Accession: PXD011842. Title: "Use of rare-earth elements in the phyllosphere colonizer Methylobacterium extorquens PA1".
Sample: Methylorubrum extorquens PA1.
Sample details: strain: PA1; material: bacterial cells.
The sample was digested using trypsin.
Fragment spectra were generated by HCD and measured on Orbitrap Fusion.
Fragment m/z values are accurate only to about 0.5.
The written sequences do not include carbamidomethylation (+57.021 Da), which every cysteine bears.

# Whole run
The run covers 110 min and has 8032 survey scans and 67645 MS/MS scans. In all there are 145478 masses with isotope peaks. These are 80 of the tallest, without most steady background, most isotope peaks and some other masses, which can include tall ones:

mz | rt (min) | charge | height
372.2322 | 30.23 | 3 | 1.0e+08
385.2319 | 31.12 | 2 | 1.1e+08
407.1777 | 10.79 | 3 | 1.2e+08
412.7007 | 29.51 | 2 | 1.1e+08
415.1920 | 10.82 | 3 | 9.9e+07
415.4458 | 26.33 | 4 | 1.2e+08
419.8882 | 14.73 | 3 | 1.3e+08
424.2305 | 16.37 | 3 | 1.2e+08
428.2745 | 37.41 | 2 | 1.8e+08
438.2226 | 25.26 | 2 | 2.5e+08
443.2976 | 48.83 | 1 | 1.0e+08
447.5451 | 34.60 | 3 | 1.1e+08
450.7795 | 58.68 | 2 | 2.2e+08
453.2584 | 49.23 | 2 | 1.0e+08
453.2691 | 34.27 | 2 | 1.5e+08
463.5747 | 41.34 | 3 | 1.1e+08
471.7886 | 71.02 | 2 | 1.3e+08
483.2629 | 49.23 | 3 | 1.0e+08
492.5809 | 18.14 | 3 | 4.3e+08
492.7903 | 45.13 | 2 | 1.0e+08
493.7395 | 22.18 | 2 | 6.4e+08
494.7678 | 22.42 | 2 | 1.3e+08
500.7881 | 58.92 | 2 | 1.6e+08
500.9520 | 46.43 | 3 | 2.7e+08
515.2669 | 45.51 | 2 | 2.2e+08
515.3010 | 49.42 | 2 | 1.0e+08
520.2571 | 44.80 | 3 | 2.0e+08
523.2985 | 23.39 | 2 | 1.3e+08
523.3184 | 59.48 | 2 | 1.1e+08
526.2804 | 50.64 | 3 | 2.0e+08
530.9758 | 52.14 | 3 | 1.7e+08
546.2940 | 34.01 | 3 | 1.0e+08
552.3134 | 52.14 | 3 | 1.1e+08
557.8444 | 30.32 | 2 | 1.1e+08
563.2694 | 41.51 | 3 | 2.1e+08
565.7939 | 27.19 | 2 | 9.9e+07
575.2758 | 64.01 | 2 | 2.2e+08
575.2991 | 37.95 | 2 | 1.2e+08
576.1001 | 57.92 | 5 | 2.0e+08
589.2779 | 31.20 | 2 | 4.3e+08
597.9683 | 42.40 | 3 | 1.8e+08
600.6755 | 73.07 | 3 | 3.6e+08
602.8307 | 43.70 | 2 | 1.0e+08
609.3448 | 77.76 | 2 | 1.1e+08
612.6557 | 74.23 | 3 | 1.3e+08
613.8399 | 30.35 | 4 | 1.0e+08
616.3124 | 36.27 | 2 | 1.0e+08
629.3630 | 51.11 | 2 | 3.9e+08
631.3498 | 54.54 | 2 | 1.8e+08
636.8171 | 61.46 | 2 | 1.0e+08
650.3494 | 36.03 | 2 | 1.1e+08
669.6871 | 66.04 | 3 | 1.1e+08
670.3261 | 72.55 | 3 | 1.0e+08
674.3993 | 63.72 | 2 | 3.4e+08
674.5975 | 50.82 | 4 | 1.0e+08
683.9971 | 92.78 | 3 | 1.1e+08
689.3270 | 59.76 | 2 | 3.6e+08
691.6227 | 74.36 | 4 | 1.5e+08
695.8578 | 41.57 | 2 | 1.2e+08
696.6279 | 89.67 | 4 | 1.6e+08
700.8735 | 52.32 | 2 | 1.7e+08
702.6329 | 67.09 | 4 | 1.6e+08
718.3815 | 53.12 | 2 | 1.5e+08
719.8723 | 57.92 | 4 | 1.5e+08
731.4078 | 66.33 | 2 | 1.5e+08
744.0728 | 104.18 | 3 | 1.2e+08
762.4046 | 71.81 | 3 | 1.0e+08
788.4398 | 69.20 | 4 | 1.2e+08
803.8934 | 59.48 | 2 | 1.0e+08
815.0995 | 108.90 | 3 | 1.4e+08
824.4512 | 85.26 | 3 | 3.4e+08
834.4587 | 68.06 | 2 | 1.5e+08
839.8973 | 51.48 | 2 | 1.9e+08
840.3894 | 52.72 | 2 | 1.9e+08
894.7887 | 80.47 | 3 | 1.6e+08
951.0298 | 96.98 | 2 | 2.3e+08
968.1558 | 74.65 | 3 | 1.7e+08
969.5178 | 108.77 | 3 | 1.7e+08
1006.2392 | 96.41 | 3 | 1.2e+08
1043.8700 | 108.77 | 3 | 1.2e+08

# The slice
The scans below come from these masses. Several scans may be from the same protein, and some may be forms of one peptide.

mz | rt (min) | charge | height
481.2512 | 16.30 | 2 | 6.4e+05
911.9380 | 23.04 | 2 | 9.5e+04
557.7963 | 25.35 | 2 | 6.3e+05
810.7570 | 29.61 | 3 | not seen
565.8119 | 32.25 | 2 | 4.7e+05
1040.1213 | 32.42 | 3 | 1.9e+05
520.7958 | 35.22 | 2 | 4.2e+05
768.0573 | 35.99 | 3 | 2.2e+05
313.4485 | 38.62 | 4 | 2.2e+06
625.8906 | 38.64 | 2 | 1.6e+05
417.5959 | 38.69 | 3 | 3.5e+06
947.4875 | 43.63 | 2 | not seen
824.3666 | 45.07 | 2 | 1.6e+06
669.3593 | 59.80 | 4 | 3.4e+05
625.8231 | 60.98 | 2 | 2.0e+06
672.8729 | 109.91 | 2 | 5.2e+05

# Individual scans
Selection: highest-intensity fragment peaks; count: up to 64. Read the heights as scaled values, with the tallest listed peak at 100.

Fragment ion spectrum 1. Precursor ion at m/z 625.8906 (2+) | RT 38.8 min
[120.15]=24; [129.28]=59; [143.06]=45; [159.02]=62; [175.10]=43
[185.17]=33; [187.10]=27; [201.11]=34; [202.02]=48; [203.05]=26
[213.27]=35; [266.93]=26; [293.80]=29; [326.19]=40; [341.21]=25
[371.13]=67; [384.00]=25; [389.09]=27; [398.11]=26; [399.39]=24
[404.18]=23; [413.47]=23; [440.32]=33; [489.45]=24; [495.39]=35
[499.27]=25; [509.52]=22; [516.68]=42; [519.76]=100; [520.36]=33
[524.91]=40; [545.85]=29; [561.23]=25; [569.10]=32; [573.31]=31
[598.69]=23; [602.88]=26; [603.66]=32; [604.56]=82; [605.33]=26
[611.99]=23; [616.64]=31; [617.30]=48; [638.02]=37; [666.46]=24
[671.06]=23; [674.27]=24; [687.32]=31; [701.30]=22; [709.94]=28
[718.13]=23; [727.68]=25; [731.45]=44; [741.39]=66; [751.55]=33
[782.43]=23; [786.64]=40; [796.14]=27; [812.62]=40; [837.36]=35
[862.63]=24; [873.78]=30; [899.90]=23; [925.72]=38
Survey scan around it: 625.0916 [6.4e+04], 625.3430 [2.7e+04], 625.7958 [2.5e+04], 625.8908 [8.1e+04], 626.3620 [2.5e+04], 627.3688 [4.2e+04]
Hits:
* VILLAHFGRPK: very high, 99%
Source protein: Phosphoglycerate kinase (pgk, A9W5A7, Methylorubrum extorquens)
Annotated peaks:
mz,ion
604.56,y5
741.39,y6
129.28,y1-H2O
617.30,p-H2O²⁺
812.62,y7
326.19,b3
925.72,y8
213.27,b2
185.17,a2
120.15,immonium F

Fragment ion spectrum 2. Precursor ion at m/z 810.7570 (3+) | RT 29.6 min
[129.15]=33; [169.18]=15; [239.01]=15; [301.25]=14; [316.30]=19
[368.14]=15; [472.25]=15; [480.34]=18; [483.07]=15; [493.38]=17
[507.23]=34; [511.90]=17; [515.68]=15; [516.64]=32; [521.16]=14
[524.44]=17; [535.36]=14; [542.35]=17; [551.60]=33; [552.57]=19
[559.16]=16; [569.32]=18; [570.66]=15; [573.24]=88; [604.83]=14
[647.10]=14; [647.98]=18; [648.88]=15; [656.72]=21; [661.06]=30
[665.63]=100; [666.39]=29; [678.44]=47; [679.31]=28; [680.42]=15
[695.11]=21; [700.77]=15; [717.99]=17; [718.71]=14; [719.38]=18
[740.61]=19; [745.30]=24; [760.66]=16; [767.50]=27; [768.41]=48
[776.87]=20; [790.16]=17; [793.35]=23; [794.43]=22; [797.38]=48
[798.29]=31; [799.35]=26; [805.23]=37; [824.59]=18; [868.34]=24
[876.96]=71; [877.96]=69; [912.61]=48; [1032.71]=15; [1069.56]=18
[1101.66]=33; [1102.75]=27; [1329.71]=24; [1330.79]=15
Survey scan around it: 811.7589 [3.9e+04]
Hits:
* KAPAPAAAPPSAAPYGTNPGEGRPGK: high, 90%
Source protein: Cell division coordinator CpoB (ybgF, A0AAX3WMS9, Methylorubrum extorquens)
Annotated peaks:
mz,ion
665.63,y13²⁺
876.96,y18²⁺
797.38,y8
768.41,y25³⁺
912.61,y19²⁺
678.44,b8
805.23,p-H2O³⁺
129.15,y1-H2O
1101.66,b13
551.60,b13²⁺
798.29,y8+i
1102.75,b13+i
1329.71,y13
480.34,b11²⁺
1069.56,y11
542.35,b13-H2O²⁺
760.66,b17²⁺
368.14,b4
700.77,y14²⁺ or b16-H2O²⁺
1330.79,y13+i
301.25,y3
535.36,y11²⁺

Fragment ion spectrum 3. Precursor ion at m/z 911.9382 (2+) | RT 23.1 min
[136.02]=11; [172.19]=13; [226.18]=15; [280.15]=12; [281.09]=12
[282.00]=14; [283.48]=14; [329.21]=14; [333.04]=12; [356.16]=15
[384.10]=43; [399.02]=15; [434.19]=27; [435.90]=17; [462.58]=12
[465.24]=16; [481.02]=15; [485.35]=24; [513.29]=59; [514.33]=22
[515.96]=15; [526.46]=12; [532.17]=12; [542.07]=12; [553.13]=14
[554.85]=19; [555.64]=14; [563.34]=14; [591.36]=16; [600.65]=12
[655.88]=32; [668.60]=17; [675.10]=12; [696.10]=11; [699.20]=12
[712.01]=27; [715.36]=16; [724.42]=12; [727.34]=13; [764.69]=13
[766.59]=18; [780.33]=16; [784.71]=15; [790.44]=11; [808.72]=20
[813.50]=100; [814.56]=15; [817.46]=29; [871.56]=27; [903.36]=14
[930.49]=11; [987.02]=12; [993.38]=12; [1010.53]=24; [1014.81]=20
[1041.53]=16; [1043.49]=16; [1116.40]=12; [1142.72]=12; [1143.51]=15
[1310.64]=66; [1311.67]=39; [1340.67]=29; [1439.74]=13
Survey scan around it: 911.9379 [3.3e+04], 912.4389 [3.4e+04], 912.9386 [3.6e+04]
Hits:
* SPQAEPATGGNPPSAQTGR: high, 90%
Source protein: Uncharacterized protein (KEC54_06625, A0AAX3WLE8, Methylorubrum extorquens)
Annotated peaks:
mz,ion
813.50,y8
1310.64,y14
513.29,b5
384.10,b4
1311.67,y14+i
655.88,y14²⁺
1010.53,b11
485.35,a5
1041.53,y11
814.56,y8+i
356.16,a4
1439.74,y15
1142.72,y12

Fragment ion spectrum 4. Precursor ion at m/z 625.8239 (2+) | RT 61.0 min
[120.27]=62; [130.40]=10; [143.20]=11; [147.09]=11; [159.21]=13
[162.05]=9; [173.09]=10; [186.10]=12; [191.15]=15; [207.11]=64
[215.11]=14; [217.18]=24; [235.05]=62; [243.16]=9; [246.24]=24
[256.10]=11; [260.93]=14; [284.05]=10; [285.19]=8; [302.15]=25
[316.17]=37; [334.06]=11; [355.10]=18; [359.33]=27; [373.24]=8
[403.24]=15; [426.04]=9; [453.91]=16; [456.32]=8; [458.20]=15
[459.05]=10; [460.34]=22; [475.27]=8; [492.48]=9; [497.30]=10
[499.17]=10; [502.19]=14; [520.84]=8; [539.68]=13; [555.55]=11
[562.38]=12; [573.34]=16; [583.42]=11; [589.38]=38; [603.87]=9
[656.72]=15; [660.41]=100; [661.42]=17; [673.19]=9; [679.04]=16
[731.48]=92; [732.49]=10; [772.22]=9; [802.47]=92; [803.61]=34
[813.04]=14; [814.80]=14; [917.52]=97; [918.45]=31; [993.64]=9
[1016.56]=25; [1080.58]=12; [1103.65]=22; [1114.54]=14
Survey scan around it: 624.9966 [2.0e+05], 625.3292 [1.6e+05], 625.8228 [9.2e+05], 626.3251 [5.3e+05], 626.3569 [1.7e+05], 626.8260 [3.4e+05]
Hits:
* FSVDAAAETLAR: very high, 99%
Source protein: Riboflavin synthase (ribE, A0A1P8QSA8, Methylorubrum extorquens)
Annotated peaks:
mz,ion
660.41,y6
917.52,y9
802.47,y8
731.48,y7
207.11,a2
235.05,b2
589.38,y5
316.17,b3-H2O
803.61,y8+i
918.45,y9+i
359.33,y3
1016.56,y10
246.24,y2
217.18,b2-H2O
460.34,y4
1103.65,y11
661.42,y6+i
573.34,b6-H2O
502.19,b5-H2O
732.49,y7+i

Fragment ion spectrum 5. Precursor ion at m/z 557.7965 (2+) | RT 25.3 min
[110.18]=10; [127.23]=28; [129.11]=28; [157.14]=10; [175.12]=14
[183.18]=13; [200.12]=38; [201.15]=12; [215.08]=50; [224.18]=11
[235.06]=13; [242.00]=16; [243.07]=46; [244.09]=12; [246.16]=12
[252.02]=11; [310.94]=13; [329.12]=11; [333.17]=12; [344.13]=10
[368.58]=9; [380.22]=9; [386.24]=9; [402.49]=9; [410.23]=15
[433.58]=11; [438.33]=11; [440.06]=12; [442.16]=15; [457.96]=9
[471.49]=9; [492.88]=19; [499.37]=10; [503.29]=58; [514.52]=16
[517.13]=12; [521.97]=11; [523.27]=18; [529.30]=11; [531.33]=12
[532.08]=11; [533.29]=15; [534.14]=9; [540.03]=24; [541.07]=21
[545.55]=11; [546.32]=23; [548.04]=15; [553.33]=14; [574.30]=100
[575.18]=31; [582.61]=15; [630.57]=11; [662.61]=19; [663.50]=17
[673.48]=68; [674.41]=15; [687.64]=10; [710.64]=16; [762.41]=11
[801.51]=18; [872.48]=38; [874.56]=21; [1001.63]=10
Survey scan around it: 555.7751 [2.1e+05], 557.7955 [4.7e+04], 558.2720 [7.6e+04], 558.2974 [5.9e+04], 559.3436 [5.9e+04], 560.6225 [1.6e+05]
Hits:
* LEAQVAGAEAR: very high, 99%
Source protein: Efflux RND transporter periplasmic adaptor subunit (KEC54_25175, A0AAX3WGF4, Methylorubrum extorquens)
Annotated peaks:
mz,ion
574.30,y6
673.48,y7
503.29,y5
215.08,a2
243.07,b2
872.48,y9
575.18,y6+i
523.27,b5-H2O
801.51,y8
442.16,b4
674.41,y7+i
175.12,y1
246.16,y2
1001.63,y10
157.14,y1-H2O

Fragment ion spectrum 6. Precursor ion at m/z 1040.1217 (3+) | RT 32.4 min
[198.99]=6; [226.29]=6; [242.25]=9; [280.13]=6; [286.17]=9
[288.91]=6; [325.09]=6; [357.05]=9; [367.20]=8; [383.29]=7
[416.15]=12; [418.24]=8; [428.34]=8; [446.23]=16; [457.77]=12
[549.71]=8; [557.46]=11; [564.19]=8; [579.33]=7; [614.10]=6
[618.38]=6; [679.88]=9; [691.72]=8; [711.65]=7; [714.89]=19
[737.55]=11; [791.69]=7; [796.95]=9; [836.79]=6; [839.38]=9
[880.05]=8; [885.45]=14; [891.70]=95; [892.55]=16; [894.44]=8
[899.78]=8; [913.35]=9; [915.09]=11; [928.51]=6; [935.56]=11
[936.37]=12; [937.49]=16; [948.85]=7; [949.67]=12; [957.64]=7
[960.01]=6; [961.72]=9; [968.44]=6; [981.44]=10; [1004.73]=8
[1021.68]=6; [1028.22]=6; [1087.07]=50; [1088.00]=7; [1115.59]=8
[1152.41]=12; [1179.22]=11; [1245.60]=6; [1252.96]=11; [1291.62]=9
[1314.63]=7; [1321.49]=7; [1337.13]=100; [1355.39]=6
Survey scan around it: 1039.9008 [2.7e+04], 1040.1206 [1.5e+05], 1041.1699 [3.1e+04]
Hits:
* SESAAPASDEPGSSSSDQHAGSASASITEPGSR as its M+1 isotope: very low, 10%
* SESAAPASDEPGSSSSDQ[Deamidated]HAGSASASITEPGSR: very low, 10%
* SESAAPASDEPGSSSSDQHAGSASASITEPGSR[Deamidated]: very low, 5%
Source protein: Uncharacterized protein (KEC54_06625, A0AAX3WLE8, Methylorubrum extorquens), if the peptide is right
Annotated peaks (best match):
mz,ion
891.70,y28³⁺
1087.07,y23²⁺
446.23,b5
416.15,y4
1252.96,y26²⁺
357.05,b4-H2O
286.17,b3-H2O
418.24,a5
614.10,b7
198.99,b2-H2O
1245.60,a14
836.79,b18-H2O²⁺

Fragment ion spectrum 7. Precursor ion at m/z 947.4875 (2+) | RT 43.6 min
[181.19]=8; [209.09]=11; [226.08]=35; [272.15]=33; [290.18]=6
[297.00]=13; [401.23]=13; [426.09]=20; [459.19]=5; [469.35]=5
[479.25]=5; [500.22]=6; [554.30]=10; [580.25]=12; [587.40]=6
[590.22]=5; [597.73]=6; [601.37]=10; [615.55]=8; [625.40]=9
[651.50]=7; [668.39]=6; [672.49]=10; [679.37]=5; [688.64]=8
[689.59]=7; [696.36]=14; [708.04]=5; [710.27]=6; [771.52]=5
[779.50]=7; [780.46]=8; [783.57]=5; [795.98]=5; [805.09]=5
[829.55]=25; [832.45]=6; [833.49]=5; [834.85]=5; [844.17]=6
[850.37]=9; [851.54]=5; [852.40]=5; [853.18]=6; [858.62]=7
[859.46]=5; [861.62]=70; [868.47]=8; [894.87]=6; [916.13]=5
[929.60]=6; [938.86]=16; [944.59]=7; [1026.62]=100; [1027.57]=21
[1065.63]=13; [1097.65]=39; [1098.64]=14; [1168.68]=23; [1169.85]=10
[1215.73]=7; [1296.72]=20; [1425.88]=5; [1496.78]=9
Hits:
* ATPQAEQAAPASVATVEPR: very high, 99%
Source protein: Efflux RND transporter periplasmic adaptor subunit (KEC54_25175, A0AAX3WGF4, Methylorubrum extorquens)
Annotated peaks:
mz,ion
1026.62,y10
861.62,y17²⁺
1097.65,y11
272.15,y2
1168.68,y12
1027.57,y10+i
1296.72,y13
1098.64,y11+i
401.23,y3
580.25,b6-H2O
601.37,y5
672.49,y6
1169.85,y12+i
1496.78,y15
850.37,b9-H2O
780.46,b8-NH3
868.47,b9
779.50,b8-H2O
858.62,y8
500.22,y4
929.60,y9
1425.88,y14
469.35,b5
771.52,y7
859.46,y8+i

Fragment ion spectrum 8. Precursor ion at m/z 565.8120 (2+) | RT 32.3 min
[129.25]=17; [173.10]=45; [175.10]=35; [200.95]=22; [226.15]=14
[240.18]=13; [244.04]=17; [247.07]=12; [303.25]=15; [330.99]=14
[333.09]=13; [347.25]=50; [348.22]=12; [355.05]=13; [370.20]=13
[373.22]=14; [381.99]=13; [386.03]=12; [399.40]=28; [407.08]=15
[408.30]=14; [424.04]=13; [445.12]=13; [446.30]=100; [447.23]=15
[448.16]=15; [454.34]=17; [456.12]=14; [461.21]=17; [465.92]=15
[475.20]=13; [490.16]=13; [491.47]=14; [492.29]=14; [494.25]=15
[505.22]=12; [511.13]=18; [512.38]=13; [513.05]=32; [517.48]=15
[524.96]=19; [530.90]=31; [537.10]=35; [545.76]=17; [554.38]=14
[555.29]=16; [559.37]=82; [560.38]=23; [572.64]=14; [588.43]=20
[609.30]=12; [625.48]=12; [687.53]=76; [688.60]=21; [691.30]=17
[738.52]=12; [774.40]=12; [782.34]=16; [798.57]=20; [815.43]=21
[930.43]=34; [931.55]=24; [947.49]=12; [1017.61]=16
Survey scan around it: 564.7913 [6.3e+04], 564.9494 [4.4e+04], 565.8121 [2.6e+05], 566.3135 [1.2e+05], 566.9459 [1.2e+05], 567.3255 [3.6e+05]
Hits:
* LSDQQIVTAR: very high, 99%
Source protein: Efflux RND transporter periplasmic adaptor subunit (KEC54_25175, A0AAX3WGF4, Methylorubrum extorquens)
Annotated peaks:
mz,ion
446.30,y4
559.37,y5
687.53,y6
347.25,y3
173.10,a2
175.10,y1
930.43,y8
931.55,y8+i
560.38,y5+i
688.60,y6+i
815.43,y7
1017.61,y9
555.29,b5-NH3
465.92,y8²⁺
447.23,y4+i

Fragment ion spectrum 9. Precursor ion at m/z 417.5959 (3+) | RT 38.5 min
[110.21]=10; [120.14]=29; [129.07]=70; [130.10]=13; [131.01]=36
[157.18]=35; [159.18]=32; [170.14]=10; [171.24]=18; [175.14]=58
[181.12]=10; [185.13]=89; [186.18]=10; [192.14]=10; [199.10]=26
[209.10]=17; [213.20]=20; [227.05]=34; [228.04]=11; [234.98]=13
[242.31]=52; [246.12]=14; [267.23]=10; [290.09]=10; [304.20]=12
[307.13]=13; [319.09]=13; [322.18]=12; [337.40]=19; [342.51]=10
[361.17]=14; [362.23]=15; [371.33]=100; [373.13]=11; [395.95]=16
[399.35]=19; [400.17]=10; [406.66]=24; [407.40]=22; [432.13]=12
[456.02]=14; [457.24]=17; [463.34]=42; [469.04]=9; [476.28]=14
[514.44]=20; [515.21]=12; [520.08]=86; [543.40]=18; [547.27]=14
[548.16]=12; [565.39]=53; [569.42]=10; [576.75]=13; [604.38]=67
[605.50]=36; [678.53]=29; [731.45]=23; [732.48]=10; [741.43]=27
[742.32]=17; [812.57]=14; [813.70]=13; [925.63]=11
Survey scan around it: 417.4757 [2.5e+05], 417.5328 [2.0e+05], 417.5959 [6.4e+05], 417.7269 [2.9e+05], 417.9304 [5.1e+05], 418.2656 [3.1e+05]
The same neutral mass as scan 1, at another charge and at about the same time. Shared peaks include that scan's b2, y5, y6, y7 and y8.
Hits:
* VILLAHFGRPK: very high, 99%
Source protein: Phosphoglycerate kinase (pgk, A9W5A7, Methylorubrum extorquens)
Annotated peaks:
mz,ion
371.33,y6²⁺
185.13,a2
520.08,y9²⁺
129.07,y1-H2O
604.38,y5
463.34,y8²⁺
120.14,immonium F
741.43,y6
406.66,y7²⁺
213.20,b2
457.24,y4
812.57,y7
576.75,y10²⁺
925.63,y8
110.21,immonium H

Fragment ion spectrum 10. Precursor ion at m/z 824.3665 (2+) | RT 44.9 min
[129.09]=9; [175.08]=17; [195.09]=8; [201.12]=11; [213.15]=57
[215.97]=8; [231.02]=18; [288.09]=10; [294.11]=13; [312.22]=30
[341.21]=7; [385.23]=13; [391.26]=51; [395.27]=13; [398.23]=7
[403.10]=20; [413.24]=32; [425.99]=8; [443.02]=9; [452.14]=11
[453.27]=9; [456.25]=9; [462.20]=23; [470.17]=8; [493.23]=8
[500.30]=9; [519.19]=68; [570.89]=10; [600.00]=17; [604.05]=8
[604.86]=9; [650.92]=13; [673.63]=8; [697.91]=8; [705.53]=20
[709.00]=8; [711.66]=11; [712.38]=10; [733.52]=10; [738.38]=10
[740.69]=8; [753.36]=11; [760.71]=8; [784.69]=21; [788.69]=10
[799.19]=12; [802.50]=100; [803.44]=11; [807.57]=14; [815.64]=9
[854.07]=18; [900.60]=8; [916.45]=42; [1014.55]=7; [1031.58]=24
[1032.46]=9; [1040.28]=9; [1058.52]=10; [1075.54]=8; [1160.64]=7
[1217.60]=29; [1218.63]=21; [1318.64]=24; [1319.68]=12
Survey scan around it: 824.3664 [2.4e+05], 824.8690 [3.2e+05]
Hits:
* ETVTGEDNPWGASER: very high, 99%
Source protein: Riboflavin synthase (ribE, A0A1P8QSA8, Methylorubrum extorquens)
Annotated peaks:
mz,ion
802.50,y7
519.19,y5
213.15,b2-H2O
391.26,y3
916.45,y8
413.24,b4-H2O
312.22,b3-H2O
1217.60,y11
1031.58,y9
1318.64,y12
462.20,y4
1218.63,y11+i
705.53,y6
231.02,b2
175.08,y1
1319.68,y12+i
803.44,y7+i
815.64,p-H2O²⁺
1032.46,y9+i
470.17,b5-H2O
1014.55,y9-NH3
1160.64,y10

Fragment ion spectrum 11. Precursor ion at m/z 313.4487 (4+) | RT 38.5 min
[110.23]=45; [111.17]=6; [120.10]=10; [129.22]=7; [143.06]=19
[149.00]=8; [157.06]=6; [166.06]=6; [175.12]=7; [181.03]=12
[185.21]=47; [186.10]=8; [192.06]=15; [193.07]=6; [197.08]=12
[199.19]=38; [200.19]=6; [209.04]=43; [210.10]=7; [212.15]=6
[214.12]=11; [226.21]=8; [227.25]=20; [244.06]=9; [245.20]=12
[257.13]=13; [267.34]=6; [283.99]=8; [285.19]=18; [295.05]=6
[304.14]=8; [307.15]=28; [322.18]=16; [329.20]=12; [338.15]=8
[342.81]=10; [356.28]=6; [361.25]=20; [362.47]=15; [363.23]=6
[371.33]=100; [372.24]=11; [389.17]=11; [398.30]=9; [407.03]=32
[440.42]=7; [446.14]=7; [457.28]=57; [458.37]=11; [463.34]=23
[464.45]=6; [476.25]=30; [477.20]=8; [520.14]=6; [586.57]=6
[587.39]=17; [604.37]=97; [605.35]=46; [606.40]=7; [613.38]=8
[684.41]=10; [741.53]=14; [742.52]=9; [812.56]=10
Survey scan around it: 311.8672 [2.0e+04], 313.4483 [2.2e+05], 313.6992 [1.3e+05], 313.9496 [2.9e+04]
Same neutral mass as scan 9, in a different charge state and at about the same time. Recurring here: scan 9's y4, y5, y6, y6²⁺, y7, y7²⁺, y8²⁺ and y9²⁺.
Hits:
* VILLAHFGRPK: very high, 99%
Source protein: Phosphoglycerate kinase (pgk, A9W5A7, Methylorubrum extorquens)
Annotated peaks:
mz,ion
371.33,y6²⁺
604.37,y5
457.28,y4
185.21,a2
605.35,y5+i
110.23,immonium H
407.03,y7²⁺
463.34,y8²⁺
227.25,y2-NH3
741.53,y6
458.37,y4+i
120.10,immonium F
812.56,y7
244.06,y2
226.21,y2-H2O
520.14,y9²⁺

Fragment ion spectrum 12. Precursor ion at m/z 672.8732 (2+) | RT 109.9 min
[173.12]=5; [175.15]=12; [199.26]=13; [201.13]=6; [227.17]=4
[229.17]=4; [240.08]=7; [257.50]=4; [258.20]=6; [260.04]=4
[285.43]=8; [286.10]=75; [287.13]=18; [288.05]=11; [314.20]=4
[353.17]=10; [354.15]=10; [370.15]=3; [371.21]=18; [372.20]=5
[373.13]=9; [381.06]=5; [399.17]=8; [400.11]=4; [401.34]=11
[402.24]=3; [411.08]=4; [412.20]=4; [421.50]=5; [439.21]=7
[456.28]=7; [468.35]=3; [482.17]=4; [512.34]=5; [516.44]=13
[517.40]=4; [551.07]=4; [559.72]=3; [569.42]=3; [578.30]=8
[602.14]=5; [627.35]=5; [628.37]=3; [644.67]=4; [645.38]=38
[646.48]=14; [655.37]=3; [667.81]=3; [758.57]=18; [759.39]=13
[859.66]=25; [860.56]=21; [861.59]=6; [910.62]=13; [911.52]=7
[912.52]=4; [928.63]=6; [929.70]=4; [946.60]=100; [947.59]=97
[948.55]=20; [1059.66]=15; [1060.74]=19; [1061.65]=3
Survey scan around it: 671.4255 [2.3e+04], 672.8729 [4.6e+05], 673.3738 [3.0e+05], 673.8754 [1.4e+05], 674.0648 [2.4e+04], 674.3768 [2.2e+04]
Hits:
* GDLISTLEDLLR: very high, 99%
Source protein: Putative GTPase, putative cobalamin biosynthesis protein (CobW homolog) (TK0001_4911, A0A2N9AVY5, Methylorubrum extorquens)
Annotated peaks:
mz,ion
946.60,y8
286.10,b3
645.38,y5
859.66,y7
371.21,a4
758.57,y6
1059.66,y9
646.48,y5+i
516.44,y4
175.15,y1
401.34,y3
399.17,b4
928.63,y8-H2O
258.20,a3
173.12,b2
627.35,y5-H2O
517.40,y4+i
929.70,y8-H2O+i
402.24,y3+i
569.42,b6-H2O
468.35,b5-H2O

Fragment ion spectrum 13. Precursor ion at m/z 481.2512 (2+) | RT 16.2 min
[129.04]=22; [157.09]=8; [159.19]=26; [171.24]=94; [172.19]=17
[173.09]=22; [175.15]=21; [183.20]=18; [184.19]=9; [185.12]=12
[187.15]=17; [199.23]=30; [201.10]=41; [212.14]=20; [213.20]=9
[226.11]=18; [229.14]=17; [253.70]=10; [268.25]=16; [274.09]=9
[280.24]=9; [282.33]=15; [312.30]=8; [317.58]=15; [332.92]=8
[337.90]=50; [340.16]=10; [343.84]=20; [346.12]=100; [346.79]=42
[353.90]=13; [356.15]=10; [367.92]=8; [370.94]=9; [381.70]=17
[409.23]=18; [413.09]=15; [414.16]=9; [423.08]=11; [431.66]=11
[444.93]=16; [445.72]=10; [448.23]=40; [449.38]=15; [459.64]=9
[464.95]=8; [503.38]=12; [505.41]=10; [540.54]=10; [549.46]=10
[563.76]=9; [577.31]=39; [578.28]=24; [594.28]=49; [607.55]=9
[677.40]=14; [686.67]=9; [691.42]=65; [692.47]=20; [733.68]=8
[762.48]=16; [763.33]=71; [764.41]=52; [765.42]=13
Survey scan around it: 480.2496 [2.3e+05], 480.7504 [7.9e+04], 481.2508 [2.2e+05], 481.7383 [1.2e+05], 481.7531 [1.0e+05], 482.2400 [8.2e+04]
Hits:
* VVSVEGSER: moderate, 75%
Source protein: Riboflavin synthase (ribE, A0A1P8QSA8, Methylorubrum extorquens), if the peptide is right
Annotated peaks:
mz,ion
171.24,a2
763.33,y7
448.23,y4
577.31,y5
199.23,b2
175.15,y1
268.25,b3-H2O
449.38,y4+i
157.09,y1-H2O

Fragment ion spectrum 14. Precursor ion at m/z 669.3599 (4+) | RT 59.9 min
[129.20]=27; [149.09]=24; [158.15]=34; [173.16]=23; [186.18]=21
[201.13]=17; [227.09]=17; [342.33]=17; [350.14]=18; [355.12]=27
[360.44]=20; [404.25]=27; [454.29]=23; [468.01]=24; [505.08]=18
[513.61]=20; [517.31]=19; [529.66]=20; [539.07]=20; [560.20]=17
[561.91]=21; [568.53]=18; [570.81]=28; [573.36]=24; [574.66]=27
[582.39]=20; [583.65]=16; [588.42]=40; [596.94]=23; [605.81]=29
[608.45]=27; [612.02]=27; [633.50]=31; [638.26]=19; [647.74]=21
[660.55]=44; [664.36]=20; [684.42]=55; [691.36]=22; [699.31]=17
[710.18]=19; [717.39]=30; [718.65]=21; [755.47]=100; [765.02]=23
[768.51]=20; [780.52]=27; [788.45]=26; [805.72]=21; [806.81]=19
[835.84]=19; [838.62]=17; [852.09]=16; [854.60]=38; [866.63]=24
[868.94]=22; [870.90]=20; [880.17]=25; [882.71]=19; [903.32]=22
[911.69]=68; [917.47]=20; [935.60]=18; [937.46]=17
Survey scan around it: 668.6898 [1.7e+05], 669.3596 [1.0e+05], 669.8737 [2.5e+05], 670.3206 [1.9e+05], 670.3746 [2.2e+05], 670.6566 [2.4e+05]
Hits:
* QAAVADHLVVTKADLPGAEAEALTQR: high, 90%
Source protein: Putative GTPase, putative cobalamin biosynthesis protein (CobW homolog) (TK0001_4911, A0A2N9AVY5, Methylorubrum extorquens)
Annotated peaks:
mz,ion
588.42,y5
158.15,y1-NH3
717.39,y6
404.25,y3
788.45,y7
917.47,y8
517.31,y4

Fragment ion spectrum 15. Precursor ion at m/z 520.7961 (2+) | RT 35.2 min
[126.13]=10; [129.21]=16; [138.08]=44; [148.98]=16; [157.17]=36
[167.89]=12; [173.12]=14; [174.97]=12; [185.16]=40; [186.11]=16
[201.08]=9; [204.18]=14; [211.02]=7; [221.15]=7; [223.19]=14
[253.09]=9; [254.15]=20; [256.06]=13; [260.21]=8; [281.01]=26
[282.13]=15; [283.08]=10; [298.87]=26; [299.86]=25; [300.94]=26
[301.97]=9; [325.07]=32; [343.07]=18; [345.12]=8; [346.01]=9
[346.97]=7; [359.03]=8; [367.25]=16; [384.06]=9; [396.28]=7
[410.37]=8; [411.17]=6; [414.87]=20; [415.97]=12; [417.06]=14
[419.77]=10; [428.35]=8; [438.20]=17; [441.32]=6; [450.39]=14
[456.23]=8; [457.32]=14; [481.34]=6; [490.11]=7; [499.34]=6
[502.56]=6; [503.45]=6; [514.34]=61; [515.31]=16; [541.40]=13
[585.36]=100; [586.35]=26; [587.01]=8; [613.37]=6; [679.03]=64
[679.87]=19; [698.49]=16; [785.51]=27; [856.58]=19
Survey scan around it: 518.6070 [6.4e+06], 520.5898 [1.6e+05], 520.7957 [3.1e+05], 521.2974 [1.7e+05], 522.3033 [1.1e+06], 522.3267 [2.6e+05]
Hits:
* ALASIAGPAGGR: very high, 99%
Source protein: Efflux RND transporter periplasmic adaptor subunit (KEC54_25175, A0AAX3WGF4, Methylorubrum extorquens)
Annotated peaks:
mz,ion
585.36,y7
514.34,y6
185.16,b2
157.17,a2 or y1-H2O
785.51,y9
586.35,y7+i
856.58,y10
698.49,y8
515.31,y6+i
457.32,y5
428.35,a5
456.23,b5
499.34,a6

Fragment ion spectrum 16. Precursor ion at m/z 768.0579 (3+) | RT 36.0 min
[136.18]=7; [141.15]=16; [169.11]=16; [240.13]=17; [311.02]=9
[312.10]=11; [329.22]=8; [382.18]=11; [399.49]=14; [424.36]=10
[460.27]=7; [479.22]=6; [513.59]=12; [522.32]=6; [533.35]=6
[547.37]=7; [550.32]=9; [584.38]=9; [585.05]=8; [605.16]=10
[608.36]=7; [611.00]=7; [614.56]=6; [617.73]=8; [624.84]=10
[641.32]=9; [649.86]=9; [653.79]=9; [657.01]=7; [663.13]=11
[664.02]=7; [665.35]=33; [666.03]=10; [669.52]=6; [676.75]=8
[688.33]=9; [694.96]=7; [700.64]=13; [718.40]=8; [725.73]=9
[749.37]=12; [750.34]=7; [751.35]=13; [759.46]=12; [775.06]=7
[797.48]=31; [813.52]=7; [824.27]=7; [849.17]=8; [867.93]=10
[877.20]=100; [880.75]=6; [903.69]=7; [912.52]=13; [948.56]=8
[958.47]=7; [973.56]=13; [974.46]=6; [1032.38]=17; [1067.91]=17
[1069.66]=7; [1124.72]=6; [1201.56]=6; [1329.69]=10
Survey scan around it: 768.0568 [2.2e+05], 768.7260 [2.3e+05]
Relative to scan 2, the neutral mass is about 128.10 Da lighter. Recurring here: that scan's y8, y13, y13²⁺, y18²⁺ and y19²⁺. Moved by the same mass: that scan's b4 to 240.13 (b3 here), b8 to 550.32 (b7 here), b13 to 973.56 (b12 here).
Hits:
* APAPAAAPPSAAPYGTNPGEGRPGK: high, 90%
Source protein: Cell division coordinator CpoB (ybgF, A0AAX3WMS9, Methylorubrum extorquens)
Annotated peaks:
mz,ion
877.20,y18²⁺
665.35,y13²⁺
797.48,y8
1032.38,y22²⁺
1067.91,y23²⁺
240.13,b3
169.11,b2
141.15,a2
399.49,y8²⁺
973.56,b12
912.52,y19²⁺
1329.69,y13
867.93,y18-H2O²⁺
550.32,b7
585.05,y18³⁺
813.52,b10-H2O
136.18,immonium Y
479.22,b6
522.32,a7
974.46,b12+i

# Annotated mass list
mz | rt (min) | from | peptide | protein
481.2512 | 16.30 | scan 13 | VVSVEGSER (uncertain) | ribE, if the peptide is right
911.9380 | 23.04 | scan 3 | SPQAEPATGGNPPSAQTGR | Uncharacterized protein (A0AAX3WLE8)
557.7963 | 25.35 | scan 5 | LEAQVAGAEAR | Efflux RND transporter periplasmic adaptor subunit (A0AAX3WGF4)
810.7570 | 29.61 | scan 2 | KAPAPAAAPPSAAPYGTNPGEGRPGK | ybgF
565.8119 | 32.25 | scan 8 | LSDQQIVTAR | Efflux RND transporter periplasmic adaptor subunit (A0AAX3WGF4)
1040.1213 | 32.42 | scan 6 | SESAAPASDEPGSSSSDQHAGSASASITEPGSR as its M+1 isotope (only a guess) | Uncharacterized protein (A0AAX3WLE8), if the peptide is right
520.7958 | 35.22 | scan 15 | ALASIAGPAGGR | Efflux RND transporter periplasmic adaptor subunit (A0AAX3WGF4)
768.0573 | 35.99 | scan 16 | APAPAAAPPSAAPYGTNPGEGRPGK | ybgF
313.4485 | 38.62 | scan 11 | VILLAHFGRPK | pgk
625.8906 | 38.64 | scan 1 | VILLAHFGRPK | pgk
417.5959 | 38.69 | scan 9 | VILLAHFGRPK | pgk
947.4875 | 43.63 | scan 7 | ATPQAEQAAPASVATVEPR | Efflux RND transporter periplasmic adaptor subunit (A0AAX3WGF4)
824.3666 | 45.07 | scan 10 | ETVTGEDNPWGASER | ribE
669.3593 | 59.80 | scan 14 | QAAVADHLVVTKADLPGAEAEALTQR | Putative GTPase, putative cobalamin biosynthesis protein (CobW homolog) (A0A2N9AVY5)
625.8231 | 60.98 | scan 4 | FSVDAAAETLAR | ribE
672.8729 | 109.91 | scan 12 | GDLISTLEDLLR | Putative GTPase, putative cobalamin biosynthesis protein (CobW homolog) (A0A2N9AVY5)

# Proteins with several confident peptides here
- Scans 2 and 16: 2 peptides of Cell division coordinator CpoB (ybgF, A0AAX3WMS9, Methylorubrum extorquens). These scans cover residues 87-112 of its 341 residues.
- Scans 4 and 10: 2 peptides of Riboflavin synthase (ribE, A0A1P8QSA8, Methylorubrum extorquens). These scans cover residues 62-73 and 116-130 of its 212 residues. Scan 13 may belong here too.
- Scans 5, 7, 8 and 15: 4 peptides of Efflux RND transporter periplasmic adaptor subunit (KEC54_25175, A0AAX3WGF4, Methylorubrum extorquens). These scans cover residues 53-71, 131-141, 155-164 and 250-261 of its 421 residues.
- Scans 12 and 14: 2 peptides of Putative GTPase, putative cobalamin biosynthesis protein (CobW homolog) (TK0001_4911, A0A2N9AVY5, Methylorubrum extorquens). These scans cover residues 80-91 and 158-183 of its 366 residues.